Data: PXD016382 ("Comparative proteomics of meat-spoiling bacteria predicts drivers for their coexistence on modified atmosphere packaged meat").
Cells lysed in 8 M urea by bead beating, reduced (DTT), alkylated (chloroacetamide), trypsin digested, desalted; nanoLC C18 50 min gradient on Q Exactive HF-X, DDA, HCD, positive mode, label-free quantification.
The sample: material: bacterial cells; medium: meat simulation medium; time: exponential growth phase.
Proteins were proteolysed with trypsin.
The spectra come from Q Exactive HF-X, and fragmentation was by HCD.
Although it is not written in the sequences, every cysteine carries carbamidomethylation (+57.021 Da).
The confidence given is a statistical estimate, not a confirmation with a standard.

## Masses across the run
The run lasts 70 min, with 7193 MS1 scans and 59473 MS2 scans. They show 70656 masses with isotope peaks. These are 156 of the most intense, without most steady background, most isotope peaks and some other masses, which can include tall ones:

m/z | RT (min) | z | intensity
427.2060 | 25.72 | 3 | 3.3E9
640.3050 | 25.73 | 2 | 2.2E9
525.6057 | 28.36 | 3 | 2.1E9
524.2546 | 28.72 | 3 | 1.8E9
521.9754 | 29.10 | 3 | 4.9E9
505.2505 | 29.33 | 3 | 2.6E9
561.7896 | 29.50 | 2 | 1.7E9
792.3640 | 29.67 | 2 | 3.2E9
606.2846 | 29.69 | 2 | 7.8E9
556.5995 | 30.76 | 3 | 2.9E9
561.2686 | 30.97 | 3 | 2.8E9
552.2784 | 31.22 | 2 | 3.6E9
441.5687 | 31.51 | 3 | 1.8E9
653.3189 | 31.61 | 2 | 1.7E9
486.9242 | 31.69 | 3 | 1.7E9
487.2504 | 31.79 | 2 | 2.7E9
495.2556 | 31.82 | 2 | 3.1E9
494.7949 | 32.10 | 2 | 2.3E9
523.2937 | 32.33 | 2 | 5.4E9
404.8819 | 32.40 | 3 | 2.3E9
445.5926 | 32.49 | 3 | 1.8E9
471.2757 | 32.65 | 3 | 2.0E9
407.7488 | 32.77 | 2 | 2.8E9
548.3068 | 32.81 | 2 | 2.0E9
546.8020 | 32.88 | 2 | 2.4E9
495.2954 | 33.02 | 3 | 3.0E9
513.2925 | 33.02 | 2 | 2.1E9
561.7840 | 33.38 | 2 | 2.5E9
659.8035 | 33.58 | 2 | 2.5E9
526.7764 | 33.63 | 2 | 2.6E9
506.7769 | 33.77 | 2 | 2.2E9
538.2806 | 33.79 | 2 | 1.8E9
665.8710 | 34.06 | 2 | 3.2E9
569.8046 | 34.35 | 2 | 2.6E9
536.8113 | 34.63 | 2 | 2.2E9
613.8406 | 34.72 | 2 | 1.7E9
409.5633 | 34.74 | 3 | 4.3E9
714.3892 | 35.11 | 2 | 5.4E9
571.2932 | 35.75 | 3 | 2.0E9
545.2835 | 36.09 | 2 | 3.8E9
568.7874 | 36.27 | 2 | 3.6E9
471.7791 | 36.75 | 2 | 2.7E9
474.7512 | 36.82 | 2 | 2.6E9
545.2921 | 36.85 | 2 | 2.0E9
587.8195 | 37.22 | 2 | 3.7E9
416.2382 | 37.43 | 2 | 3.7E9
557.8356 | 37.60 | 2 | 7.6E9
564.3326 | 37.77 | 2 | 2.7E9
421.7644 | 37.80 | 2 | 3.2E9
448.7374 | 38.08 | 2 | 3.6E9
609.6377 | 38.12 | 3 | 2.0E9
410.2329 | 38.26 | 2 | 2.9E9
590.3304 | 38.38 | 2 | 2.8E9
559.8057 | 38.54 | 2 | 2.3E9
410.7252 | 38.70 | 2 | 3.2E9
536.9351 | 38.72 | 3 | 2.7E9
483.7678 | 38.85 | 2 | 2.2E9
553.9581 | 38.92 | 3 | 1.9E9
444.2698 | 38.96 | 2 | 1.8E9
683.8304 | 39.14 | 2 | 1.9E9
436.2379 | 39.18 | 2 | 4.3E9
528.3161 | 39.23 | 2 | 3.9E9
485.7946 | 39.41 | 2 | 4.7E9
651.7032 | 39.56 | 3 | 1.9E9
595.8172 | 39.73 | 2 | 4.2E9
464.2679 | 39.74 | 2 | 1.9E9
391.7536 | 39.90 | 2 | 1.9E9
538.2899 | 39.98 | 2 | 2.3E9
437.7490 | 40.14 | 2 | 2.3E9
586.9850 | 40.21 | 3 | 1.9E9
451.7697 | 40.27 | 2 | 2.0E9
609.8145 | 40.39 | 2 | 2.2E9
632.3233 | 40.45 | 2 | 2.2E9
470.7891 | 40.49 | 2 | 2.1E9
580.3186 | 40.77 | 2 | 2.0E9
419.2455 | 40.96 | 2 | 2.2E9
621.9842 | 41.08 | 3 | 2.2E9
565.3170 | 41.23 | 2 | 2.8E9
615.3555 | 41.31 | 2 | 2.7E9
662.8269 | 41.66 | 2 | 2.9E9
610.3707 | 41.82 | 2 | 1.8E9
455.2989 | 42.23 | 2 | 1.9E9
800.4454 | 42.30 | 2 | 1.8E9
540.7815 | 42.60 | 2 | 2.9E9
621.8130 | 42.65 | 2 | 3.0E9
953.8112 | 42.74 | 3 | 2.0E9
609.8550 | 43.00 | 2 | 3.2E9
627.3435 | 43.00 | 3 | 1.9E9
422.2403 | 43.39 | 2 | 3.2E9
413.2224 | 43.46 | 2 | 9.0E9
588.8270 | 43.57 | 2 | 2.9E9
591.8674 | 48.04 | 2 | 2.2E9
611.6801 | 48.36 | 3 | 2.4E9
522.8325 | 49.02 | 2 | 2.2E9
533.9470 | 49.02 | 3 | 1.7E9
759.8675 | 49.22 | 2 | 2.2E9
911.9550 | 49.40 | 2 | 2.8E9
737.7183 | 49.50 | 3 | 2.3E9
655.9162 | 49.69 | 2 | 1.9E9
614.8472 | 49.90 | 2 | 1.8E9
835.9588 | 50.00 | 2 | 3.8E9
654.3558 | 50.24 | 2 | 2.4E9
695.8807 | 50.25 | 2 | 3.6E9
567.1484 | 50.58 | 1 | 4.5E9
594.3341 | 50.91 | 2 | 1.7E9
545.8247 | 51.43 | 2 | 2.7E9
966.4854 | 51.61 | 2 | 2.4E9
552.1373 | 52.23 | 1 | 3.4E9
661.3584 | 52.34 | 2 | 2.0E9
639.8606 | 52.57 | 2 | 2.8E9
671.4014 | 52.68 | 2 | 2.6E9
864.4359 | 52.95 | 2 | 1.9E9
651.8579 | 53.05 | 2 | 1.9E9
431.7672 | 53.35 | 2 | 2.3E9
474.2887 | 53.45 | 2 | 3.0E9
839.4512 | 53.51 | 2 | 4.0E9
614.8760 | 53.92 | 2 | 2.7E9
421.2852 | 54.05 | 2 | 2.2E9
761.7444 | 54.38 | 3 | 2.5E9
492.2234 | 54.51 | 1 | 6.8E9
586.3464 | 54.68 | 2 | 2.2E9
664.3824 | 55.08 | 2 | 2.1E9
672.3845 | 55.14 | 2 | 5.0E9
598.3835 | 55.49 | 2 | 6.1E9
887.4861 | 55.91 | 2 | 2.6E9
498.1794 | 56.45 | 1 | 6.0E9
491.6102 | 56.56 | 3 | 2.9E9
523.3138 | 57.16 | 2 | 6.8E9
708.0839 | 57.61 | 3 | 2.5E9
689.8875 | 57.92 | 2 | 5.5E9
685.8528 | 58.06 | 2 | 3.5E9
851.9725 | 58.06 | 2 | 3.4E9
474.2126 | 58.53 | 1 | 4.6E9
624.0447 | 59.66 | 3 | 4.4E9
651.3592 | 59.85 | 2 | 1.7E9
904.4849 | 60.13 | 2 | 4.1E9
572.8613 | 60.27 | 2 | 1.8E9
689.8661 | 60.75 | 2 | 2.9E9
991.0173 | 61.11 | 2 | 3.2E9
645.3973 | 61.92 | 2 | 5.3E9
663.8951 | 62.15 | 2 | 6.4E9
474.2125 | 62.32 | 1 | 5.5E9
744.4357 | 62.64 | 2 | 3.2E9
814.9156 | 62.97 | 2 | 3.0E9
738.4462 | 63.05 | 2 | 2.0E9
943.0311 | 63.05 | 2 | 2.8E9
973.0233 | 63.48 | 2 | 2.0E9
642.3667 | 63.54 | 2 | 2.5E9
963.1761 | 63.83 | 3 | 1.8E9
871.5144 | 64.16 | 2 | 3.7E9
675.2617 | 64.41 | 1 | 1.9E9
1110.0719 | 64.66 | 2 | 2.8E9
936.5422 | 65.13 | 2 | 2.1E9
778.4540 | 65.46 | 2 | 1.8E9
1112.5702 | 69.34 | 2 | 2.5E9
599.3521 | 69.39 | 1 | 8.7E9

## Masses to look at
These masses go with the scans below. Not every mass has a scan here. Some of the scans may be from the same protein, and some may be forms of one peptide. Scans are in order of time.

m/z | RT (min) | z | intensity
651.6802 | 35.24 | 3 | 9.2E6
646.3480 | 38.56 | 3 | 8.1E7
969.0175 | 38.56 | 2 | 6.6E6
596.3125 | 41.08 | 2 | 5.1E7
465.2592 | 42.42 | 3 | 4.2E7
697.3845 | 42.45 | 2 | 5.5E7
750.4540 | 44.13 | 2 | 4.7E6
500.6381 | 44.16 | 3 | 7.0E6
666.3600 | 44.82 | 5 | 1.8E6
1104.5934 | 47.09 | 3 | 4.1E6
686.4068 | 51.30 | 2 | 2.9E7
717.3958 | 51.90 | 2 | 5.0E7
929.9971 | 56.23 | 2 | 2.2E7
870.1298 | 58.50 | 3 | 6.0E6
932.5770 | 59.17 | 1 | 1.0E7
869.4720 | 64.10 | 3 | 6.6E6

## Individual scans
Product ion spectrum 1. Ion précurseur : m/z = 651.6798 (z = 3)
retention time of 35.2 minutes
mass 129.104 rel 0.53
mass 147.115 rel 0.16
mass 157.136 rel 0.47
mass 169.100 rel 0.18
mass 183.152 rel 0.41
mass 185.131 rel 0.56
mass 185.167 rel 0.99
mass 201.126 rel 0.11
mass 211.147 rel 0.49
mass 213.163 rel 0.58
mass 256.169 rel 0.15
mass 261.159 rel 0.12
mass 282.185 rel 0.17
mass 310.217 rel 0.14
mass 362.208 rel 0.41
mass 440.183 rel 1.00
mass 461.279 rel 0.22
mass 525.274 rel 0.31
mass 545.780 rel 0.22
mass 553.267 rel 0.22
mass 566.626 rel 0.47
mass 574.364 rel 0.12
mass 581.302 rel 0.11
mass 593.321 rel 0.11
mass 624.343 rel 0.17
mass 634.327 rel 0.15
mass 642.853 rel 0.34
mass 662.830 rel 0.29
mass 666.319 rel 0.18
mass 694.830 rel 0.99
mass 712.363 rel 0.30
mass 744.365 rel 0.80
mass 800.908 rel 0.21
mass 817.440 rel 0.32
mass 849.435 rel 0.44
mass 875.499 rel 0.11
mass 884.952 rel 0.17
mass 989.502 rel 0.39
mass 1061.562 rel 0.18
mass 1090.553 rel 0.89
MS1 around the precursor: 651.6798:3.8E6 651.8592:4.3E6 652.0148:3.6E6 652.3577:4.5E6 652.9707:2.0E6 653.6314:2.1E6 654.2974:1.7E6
Plausible peptides:
* AIAPLVGGGGGGRPDM[Oxidation]AQAGGK: 90%
Fragment matches: 694.830 y16++, 744.365 y17++, 185.131 b2, 129.104 y1-H2O, 157.136 a2, 566.626 y19+++, 849.435 y19++, 817.440 y19-CH4SO++, 712.363 y17-CH4SO++, 662.830 y16-CH4SO++, 800.908 y18++, 666.319 y15++, 282.185 int IAP, 884.952 y20++, 147.115 y1, 256.169 b3, 310.217 int PLV, 261.159 y3

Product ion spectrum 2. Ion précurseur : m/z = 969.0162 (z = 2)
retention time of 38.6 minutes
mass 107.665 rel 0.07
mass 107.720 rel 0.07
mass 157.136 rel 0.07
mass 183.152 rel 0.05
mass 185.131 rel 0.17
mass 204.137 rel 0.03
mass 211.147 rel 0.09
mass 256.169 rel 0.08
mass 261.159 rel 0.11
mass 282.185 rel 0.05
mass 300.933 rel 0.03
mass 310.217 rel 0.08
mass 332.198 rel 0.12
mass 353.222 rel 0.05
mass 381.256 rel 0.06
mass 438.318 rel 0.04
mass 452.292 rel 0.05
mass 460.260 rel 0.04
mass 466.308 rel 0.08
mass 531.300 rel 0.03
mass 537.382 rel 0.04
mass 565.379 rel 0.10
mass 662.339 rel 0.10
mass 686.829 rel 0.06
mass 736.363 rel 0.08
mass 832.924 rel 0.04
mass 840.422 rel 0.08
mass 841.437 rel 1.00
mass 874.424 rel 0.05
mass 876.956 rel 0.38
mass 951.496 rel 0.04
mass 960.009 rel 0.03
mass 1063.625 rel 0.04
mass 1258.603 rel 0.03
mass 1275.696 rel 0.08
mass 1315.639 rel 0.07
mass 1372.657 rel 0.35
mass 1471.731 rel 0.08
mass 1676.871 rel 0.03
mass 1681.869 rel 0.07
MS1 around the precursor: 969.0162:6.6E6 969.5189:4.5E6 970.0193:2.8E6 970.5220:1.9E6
Against scan 1, this peptide measures about 16.00 Da lighter. Recurring here: scan 1's b2, b3 and y3. Shifted by that mass, divided by the ion's charge: scan 1's y16++ to 686.829, y17++ to 736.363, y19++ to 841.437, y20++ to 876.956.
Plausible peptides:
* AIAPLVGGGGGGRPDMAQAGGK: 99%
Fragment matches: 841.437 y19++, 876.956 y20++, 1372.657 y16, 185.131 b2, 332.198 y4, 261.159 y3, 662.339 y7, 565.379 b6, 211.147 int PL, 256.169 b3, 310.217 int PLV, 466.308 b5, 1471.731 y17, 736.363 y17++, 1275.696 b15, 1681.869 y19, 157.136 a2, 1315.639 y15, 686.829 y16++, 381.256 int APLV, 353.222 b4, 183.152 int PL-CO, 874.424 y9, 282.185 int IAP, 832.924 y19-NH3++, 537.382 a6, 1063.625 b13, 460.260 y5, 1258.603 y14, 531.300 y6, 204.137 y2, 1676.871 b19, 960.009 precursor-H2O++

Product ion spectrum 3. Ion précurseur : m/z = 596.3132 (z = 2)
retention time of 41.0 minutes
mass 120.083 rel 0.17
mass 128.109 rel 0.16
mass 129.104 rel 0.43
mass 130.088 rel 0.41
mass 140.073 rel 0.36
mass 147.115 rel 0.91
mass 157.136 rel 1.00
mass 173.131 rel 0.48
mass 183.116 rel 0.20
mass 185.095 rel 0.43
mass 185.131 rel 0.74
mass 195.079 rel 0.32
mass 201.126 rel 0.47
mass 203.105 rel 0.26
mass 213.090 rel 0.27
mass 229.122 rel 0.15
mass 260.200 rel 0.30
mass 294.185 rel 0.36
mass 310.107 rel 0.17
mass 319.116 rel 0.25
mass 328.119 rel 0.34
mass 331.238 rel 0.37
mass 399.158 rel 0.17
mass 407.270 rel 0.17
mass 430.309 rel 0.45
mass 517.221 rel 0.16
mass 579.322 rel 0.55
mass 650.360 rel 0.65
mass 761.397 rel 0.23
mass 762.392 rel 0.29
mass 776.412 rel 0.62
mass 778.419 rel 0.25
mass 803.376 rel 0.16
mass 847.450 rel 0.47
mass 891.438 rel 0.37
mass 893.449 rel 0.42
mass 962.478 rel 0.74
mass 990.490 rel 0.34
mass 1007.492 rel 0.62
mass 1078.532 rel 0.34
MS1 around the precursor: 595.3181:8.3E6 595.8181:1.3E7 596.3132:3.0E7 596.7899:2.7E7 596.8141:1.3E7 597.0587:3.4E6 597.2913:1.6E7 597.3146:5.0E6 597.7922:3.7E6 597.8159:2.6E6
Plausible peptides:
* LANDQAGDIFK: 99%
Fragment matches: 157.136 a2, 147.115 y1, 185.131 b2, 650.360 y6, 1007.492 y9, 579.322 y5, 201.126 int DI-CO, 129.104 y1-H2O, 893.449 y8, 130.088 y1-NH3, 294.185 y2, 1078.532 y10, 778.419 y7, 761.397 y7-NH3, 120.083 F immonium, 407.270 y3, 229.122 int DI

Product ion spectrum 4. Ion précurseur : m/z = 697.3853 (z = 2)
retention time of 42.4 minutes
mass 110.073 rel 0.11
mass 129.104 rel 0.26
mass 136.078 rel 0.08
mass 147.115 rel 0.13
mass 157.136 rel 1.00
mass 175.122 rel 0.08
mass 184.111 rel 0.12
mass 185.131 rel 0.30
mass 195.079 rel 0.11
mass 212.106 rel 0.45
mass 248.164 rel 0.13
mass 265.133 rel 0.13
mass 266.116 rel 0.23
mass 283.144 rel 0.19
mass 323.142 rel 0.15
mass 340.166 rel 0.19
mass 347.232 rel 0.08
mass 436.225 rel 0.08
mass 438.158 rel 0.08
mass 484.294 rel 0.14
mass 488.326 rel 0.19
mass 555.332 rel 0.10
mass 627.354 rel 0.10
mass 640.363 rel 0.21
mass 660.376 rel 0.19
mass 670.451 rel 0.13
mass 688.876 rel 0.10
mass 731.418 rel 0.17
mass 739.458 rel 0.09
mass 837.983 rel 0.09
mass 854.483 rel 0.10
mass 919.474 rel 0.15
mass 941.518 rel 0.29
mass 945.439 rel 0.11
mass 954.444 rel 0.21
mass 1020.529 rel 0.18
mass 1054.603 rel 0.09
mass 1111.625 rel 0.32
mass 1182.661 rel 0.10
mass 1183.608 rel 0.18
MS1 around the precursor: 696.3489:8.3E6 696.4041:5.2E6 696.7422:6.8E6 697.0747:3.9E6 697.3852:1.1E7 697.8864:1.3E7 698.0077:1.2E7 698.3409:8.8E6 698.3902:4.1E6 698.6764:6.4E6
Plausible peptides:
* NPAGLSDALAHVTK: 99%
Fragment matches: 212.106 b2, 1111.625 y11, 941.518 y9, 129.104 y1-H2O, 266.116 b3-NH3, 640.363 y13++, 283.144 b3, 340.166 b4, 323.142 b4-NH3, 484.294 y4, 147.115 y1, 265.133 b3-H2O, 248.164 y2, 184.111 a2, 110.073 H immonium, 195.079 b2-NH3, 555.332 y5, 688.876 precursor-NH3++, 854.483 y8, 1182.661 y12, 1054.603 y10, 739.458 y7, 436.225 b5-NH3, 347.232 y3
Likely co-fragmented peptide: AIEENQSHYTGMAGDLSLR (3+, m/z 698.01): 175.122 y1, 185.131 b2, 488.326 y4, 660.376 y6, 731.418 y7, 919.474 y9, 1020.529 y10

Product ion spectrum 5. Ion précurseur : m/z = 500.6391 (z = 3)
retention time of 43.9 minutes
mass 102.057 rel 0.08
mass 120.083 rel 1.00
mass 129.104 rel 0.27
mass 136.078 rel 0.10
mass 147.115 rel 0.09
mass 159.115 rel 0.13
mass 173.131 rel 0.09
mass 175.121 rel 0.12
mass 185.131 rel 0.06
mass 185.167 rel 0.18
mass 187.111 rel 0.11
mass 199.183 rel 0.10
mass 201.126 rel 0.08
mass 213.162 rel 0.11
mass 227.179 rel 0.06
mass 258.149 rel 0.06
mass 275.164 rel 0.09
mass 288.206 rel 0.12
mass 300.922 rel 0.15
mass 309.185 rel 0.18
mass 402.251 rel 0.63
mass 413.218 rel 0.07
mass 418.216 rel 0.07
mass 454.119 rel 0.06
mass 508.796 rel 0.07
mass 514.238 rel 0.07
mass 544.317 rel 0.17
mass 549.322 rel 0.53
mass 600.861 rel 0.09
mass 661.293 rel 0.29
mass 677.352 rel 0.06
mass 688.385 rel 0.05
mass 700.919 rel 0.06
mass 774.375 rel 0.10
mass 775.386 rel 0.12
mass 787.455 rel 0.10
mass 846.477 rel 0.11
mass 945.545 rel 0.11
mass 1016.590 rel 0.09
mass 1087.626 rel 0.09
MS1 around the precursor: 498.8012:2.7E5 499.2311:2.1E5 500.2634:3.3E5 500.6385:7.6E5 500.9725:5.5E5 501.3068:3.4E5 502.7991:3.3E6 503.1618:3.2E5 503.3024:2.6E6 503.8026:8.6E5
Plausible peptides:
* VSLLAAVNQESIKK: 99%
Fragment matches: 129.104 y1-H2O, 544.317 y10++, 159.115 a2, 846.477 y7, 187.111 b2, 945.545 y8, 1087.626 y10, 147.115 y1, 600.861 y11++, 1016.590 y9, 102.057 E immonium, 508.796 y9++, 700.919 y13++

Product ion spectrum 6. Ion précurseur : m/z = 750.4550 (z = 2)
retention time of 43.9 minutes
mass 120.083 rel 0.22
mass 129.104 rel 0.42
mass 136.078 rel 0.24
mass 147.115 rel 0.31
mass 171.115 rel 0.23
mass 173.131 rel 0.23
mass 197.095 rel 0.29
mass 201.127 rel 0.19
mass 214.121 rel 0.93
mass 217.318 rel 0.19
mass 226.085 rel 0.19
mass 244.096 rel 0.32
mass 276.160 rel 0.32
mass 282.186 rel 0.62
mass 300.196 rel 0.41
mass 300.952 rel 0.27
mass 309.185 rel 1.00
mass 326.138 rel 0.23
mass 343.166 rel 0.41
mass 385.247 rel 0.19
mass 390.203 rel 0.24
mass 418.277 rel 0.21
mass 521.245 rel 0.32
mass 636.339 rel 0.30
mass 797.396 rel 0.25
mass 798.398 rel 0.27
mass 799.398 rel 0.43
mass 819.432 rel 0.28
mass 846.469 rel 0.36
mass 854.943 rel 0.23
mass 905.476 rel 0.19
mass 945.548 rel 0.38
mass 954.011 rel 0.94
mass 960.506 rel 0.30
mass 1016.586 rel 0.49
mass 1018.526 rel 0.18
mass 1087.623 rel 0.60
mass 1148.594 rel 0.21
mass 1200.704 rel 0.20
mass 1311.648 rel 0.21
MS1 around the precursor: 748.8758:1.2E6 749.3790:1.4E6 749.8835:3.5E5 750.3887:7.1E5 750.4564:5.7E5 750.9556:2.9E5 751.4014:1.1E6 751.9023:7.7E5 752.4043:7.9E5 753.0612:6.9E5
Same neutral mass as scan 5, in a different charge state and at about the same time. The peaks in common include scan 5's y1, y7, y8, y9 and y10.
Plausible peptides:
* VSLLAAVNQESIKK: 90%
Fragment matches: 282.186 b3-H2O, 1087.623 y10, 1016.586 y9, 129.104 y1-H2O, 300.196 b3, 945.548 y8, 846.469 y7, 147.115 y1, 1200.704 y11, 385.247 int SLLA

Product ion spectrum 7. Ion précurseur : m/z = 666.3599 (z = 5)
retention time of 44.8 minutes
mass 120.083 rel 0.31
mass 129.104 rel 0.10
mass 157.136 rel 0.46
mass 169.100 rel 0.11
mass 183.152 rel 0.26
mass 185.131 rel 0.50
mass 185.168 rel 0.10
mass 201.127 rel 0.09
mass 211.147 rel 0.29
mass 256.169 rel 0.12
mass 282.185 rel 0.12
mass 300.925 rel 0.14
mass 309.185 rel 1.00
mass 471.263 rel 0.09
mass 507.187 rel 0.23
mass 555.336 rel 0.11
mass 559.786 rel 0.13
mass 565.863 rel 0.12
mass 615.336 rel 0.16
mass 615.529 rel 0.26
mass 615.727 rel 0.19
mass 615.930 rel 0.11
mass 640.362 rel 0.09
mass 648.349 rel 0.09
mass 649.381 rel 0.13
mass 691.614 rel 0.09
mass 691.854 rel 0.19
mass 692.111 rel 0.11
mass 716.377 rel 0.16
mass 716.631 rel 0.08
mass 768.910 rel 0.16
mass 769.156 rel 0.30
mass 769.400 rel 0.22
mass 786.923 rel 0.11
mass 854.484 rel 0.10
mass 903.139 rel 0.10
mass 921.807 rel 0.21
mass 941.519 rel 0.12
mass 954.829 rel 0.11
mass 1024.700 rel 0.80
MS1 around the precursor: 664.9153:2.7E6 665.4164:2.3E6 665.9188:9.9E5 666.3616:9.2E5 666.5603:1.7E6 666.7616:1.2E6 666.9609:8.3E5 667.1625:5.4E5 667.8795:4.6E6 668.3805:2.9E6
Compared with scan 4, the neutral mass is about 1934.01 Da heavier. Recurring here: scan 4's y5, y8, y9 and y13++.
Plausible peptides:
* AIAPLVGGGGGGRPDM[Oxidation]AQAGGKNPAGLSDALAHVTK: 60%
Fragment matches: 185.131 b2, 157.136 a2, 921.807 y30+++, 256.169 b3, 941.519 y9, 282.185 int IAP, 555.336 y5, 954.829 y31+++, 854.484 y8, 129.104 y1-H2O, 640.362 y13++, 471.263 y9++

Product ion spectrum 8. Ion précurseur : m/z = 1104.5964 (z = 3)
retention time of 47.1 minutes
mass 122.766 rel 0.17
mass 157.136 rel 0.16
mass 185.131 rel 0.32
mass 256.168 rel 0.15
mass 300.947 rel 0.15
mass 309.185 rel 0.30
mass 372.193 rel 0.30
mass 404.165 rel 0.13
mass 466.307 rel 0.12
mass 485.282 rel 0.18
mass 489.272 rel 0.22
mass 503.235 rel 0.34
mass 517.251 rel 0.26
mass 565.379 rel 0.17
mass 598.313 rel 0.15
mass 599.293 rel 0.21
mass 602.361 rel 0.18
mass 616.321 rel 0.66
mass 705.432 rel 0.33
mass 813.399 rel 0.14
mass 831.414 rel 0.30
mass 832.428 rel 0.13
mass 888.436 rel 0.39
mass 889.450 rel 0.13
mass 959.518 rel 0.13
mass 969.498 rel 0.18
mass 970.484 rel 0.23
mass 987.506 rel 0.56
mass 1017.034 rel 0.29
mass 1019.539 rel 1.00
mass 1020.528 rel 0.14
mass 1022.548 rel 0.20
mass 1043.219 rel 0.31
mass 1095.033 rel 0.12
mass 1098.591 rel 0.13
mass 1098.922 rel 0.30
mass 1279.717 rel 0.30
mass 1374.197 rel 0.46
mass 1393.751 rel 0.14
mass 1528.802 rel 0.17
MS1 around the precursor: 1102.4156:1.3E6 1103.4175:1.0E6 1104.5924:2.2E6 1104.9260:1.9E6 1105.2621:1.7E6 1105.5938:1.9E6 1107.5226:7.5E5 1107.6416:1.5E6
Against scan 2, the neutral mass is about 1374.75 Da heavier. Recurring here: that scan's b2, b3, b5 and b6. Shifted by that mass, divided by the ion's charge: that scan's y16++ to 1374.197 (y30++ here), y19++ to 1528.802 (y33++ here).
Plausible peptides:
* AIAPLVGGGGGGRPDMAQAGGKNPAGLSDALAHVTK: 60%
Fragment matches: 1019.539 y33+++, 1374.197 y30++, 185.131 b2, 1043.219 y34+++, 1279.717 y13, 1098.922 precursor-NH3+++, 1017.034 b23++, 565.379 b6, 1528.802 y33++, 157.136 a2, 256.168 b3, 1393.751 y14, 1098.591 precursor-H2O+++, 466.307 b5

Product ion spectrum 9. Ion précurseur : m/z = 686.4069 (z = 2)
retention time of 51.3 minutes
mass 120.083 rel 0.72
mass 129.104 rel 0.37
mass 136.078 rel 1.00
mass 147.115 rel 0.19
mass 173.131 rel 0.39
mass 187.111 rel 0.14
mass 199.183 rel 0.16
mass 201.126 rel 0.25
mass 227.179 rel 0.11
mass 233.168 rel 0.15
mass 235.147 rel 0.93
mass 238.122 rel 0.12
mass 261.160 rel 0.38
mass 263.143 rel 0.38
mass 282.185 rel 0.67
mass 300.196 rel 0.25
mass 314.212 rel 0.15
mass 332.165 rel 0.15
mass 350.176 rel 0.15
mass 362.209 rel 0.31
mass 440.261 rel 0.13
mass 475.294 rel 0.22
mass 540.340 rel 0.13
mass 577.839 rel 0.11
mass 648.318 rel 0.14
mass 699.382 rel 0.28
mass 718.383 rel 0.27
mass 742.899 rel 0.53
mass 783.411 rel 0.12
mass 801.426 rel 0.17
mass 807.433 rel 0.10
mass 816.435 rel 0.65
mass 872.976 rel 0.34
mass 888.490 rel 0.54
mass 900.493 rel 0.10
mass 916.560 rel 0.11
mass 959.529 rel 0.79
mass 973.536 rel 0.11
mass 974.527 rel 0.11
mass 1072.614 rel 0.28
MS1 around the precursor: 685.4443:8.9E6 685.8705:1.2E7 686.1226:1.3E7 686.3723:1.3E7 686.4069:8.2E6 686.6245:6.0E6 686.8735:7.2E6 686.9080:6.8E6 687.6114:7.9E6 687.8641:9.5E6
Relative to scan 6, this peptide measures about 128.10 Da lighter. Shared peaks include that scan's b3 and y1. Moved by the same mass: scan 6's y7 to 718.383 (y6 here), y9 to 888.490 (y8 here), y10 to 959.529 (y9 here), y11 to 1072.614 (y10 here).
Plausible peptides:
* VSLLAAVNQESIK: 98%
Fragment matches: 959.529 y9, 282.185 b3-H2O, 888.490 y8, 129.104 y1-H2O, 1072.614 y10, 718.383 y6, 300.196 b3, 147.115 y1, 314.212 int SLL, 187.111 b2

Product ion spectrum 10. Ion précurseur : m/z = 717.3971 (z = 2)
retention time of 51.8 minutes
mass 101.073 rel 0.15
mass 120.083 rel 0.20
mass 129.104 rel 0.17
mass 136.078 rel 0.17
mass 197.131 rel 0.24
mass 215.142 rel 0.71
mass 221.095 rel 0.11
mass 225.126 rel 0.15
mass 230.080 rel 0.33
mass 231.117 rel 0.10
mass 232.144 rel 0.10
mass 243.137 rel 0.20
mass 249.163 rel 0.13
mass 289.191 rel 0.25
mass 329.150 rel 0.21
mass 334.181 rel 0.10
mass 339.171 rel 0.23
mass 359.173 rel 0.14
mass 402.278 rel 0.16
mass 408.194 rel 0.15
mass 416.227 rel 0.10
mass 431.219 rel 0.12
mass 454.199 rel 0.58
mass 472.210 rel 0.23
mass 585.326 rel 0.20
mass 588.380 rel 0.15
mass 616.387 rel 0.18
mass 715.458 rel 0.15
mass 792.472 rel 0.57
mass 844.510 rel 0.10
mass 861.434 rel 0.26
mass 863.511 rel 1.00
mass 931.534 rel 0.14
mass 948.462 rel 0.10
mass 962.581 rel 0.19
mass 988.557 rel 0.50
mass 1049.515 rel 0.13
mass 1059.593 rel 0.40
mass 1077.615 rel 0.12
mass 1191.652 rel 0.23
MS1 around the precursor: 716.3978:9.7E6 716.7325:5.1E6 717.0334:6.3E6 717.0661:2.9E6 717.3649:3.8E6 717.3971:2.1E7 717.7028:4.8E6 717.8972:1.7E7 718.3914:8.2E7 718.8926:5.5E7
Plausible peptides:
* EINDVAGFSVIAAK: 99%
Fragment matches: 863.511 y9, 215.142 a2, 454.199 b4-H2O, 792.472 y8, 1059.593 y11-H2O, 230.080 int ND, 289.191 y3, 472.210 b4, 339.171 b3-H2O, 1191.652 y12, 329.150 int NDV, 120.083 F immonium, 243.137 b2, 962.581 y10, 129.104 y1-H2O, 402.278 y4, 588.380 y6, 225.126 b2-H2O, 1077.615 y11, 334.181 int FSV

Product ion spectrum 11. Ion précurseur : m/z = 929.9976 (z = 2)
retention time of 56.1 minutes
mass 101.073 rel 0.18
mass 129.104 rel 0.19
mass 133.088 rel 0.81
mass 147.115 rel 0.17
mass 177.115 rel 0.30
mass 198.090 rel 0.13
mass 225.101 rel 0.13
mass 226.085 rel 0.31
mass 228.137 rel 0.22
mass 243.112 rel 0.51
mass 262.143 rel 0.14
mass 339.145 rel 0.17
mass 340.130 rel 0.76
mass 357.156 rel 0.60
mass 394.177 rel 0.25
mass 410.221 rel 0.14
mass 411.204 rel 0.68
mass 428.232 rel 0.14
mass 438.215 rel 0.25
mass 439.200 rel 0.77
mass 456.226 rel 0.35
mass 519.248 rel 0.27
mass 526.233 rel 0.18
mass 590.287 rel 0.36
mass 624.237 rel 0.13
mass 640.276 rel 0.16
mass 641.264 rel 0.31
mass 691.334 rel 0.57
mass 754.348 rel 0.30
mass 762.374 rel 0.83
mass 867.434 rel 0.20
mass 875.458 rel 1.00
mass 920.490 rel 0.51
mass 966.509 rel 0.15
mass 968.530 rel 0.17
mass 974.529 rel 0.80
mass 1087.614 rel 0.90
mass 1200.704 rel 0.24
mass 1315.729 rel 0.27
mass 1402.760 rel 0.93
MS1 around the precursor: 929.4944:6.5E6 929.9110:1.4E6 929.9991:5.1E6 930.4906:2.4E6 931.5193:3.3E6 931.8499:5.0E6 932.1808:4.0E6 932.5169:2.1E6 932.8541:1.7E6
Plausible peptides:
* QNNVSDILVLATAQEDK isolated at M+1: 99%
Fragment matches: 875.458 y8, 1402.760 y13, 1087.614 y10, 762.374 y7, 974.529 y9, 439.200 b4-NH3, 340.130 b3-NH3, 357.156 b3, 691.334 y6, 920.490 precursor-H2O++, 243.112 b2, 590.287 y5, 456.226 b4, 641.264 b6-NH3, 226.085 b2-NH3, 754.348 b7-NH3, 1315.729 y12, 519.248 y4, 438.215 b4-H2O, 1200.704 y11, 867.434 b8-NH3, 129.104 y1-H2O, 101.073 a1, 526.233 b5-NH3, 339.145 b3-H2O, 147.115 y1, 640.276 b6-H2O, 966.509 b9-NH3, 262.143 y2, 428.232 a4, 225.101 b2-H2O

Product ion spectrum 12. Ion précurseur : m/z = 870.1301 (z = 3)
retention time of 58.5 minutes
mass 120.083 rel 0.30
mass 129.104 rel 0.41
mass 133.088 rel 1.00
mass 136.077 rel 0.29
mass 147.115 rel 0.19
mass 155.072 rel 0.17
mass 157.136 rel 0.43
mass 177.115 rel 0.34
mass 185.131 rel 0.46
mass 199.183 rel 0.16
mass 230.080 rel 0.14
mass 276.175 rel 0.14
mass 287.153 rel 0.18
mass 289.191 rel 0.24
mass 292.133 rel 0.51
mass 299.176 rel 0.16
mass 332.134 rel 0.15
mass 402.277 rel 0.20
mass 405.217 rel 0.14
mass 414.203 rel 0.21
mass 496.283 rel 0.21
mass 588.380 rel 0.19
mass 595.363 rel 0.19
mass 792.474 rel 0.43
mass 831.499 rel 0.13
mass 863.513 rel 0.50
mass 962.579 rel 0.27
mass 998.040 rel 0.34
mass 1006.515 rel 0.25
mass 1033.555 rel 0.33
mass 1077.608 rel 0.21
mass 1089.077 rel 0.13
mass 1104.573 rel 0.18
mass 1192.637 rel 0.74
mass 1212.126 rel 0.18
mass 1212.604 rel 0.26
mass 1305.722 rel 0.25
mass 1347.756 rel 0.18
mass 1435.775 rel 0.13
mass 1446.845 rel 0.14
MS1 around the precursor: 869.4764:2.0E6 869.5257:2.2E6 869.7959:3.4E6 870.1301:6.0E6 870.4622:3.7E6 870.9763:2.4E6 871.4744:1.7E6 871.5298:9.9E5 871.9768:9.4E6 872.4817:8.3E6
Plausible peptides:
* LANDQAGDIFKEIN[Deamidated]DVAGFSVIAAK isolated at M+1: 90%
Fragment matches: 1192.637 y12, 292.133 int GFS, 863.513 y9, 185.131 b2, 792.474 y8, 157.136 a2, 129.104 y1-H2O, 998.040 y19++, 1033.555 y20++, 120.083 F immonium, 962.579 y10, 1305.722 y13, 289.191 y3, 414.203 b4, 1077.608 y11, 402.277 y4, 147.115 y1, 588.380 y6, 1212.126 y23++, 299.176 b3, 230.080 int ND, 405.217 int FKE, 276.175 int FK, 1089.077 y21-NH3++

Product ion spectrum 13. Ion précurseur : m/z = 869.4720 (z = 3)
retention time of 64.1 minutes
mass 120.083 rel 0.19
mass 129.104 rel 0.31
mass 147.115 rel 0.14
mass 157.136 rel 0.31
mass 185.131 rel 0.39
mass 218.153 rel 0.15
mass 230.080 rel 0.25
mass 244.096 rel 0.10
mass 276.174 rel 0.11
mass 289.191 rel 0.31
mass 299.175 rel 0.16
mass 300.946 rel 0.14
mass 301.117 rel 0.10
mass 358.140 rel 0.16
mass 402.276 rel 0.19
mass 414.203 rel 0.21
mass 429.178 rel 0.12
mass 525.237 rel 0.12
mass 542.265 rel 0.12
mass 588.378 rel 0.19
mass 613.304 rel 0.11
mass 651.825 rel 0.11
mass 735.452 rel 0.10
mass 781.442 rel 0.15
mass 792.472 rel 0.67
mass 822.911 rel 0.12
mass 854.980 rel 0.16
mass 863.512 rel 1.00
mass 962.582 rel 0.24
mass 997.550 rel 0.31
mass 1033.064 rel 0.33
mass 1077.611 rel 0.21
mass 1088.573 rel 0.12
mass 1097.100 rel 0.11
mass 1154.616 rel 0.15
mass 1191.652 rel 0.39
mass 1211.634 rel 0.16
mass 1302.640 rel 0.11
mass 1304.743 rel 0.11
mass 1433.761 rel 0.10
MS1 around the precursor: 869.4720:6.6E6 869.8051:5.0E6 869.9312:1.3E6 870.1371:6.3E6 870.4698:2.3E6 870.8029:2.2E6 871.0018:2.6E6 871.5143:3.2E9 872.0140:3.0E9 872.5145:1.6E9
Against scan 10, this peptide measures about 1172.61 Da heavier. Recurring here: that scan's y3, y4, y6, y8, y9, y10, y11 and y12.
Plausible peptides:
* LANDQAGDIFKEINDVAGFSVIAAK: 90%
Fragment matches: 863.512 y9, 792.472 y8, 185.131 b2, 1191.652 y12, 1033.064 y20++, 129.104 y1-H2O, 289.191 y3, 997.550 y19++, 157.136 a2, 230.080 int ND, 962.582 y10, 1077.611 y11, 414.203 b4, 120.083 F immonium, 402.276 y4, 588.378 y6, 299.175 b3, 358.140 int NDQ, 854.980 y16++, 1211.634 y23++, 1154.616 y22++, 218.153 y2, 781.442 y15++, 147.115 y1, 429.178 int ANDQ, 525.237 b5-NH3, 542.265 b5, 1088.573 y21-NH3++, 822.911 b15++, 276.174 int FK, 613.304 b6, 651.825 b12++, 1304.743 y13, 1097.100 y21++, 1302.640 b12, 735.452 y7, 244.096 int DQ, 301.117 int AND

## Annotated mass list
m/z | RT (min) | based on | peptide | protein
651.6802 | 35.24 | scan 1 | AIAPLVGGGGGGRPDM[Oxidation]AQAGGK | alaS
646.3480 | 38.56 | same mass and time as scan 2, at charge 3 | AIAPLVGGGGGGRPDMAQAGGK | alaS
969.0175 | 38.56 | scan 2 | AIAPLVGGGGGGRPDMAQAGGK | alaS
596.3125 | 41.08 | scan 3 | LANDQAGDIFK | alaS
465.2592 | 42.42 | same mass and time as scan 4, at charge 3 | NPAGLSDALAHVTK | alaS
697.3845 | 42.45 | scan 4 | NPAGLSDALAHVTK | alaS
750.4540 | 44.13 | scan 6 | VSLLAAVNQESIKK | alaS
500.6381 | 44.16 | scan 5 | VSLLAAVNQESIKK | alaS
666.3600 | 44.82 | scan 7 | AIAPLVGGGGGGRPDM[Oxidation]AQAGGKNPAGLSDALAHVTK (uncertain) | alaS, if the peptide is right
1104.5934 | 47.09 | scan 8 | AIAPLVGGGGGGRPDMAQAGGKNPAGLSDALAHVTK (uncertain) | alaS, if the peptide is right
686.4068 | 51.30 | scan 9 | VSLLAAVNQESIK | alaS
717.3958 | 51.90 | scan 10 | EINDVAGFSVIAAK | alaS
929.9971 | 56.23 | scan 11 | QNNVSDILVLATAQEDK isolated at M+1 | alaS
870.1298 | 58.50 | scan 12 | LANDQAGDIFKEIN[Deamidated]DVAGFSVIAAK isolated at M+1 | alaS
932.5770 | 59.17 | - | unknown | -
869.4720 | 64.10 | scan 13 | LANDQAGDIFKEINDVAGFSVIAAK | alaS

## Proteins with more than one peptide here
- Scans 1, 2, 3, 4, 5, 6, 9, 10, 11, 12 and 13: 8 peptides of Alanine--tRNA ligase (alaS, A0A7Z8CXM3). These scans cover residues 759-783, 801-831 and 841-876 of its 882 residues. Scans 7 and 8 may belong here too.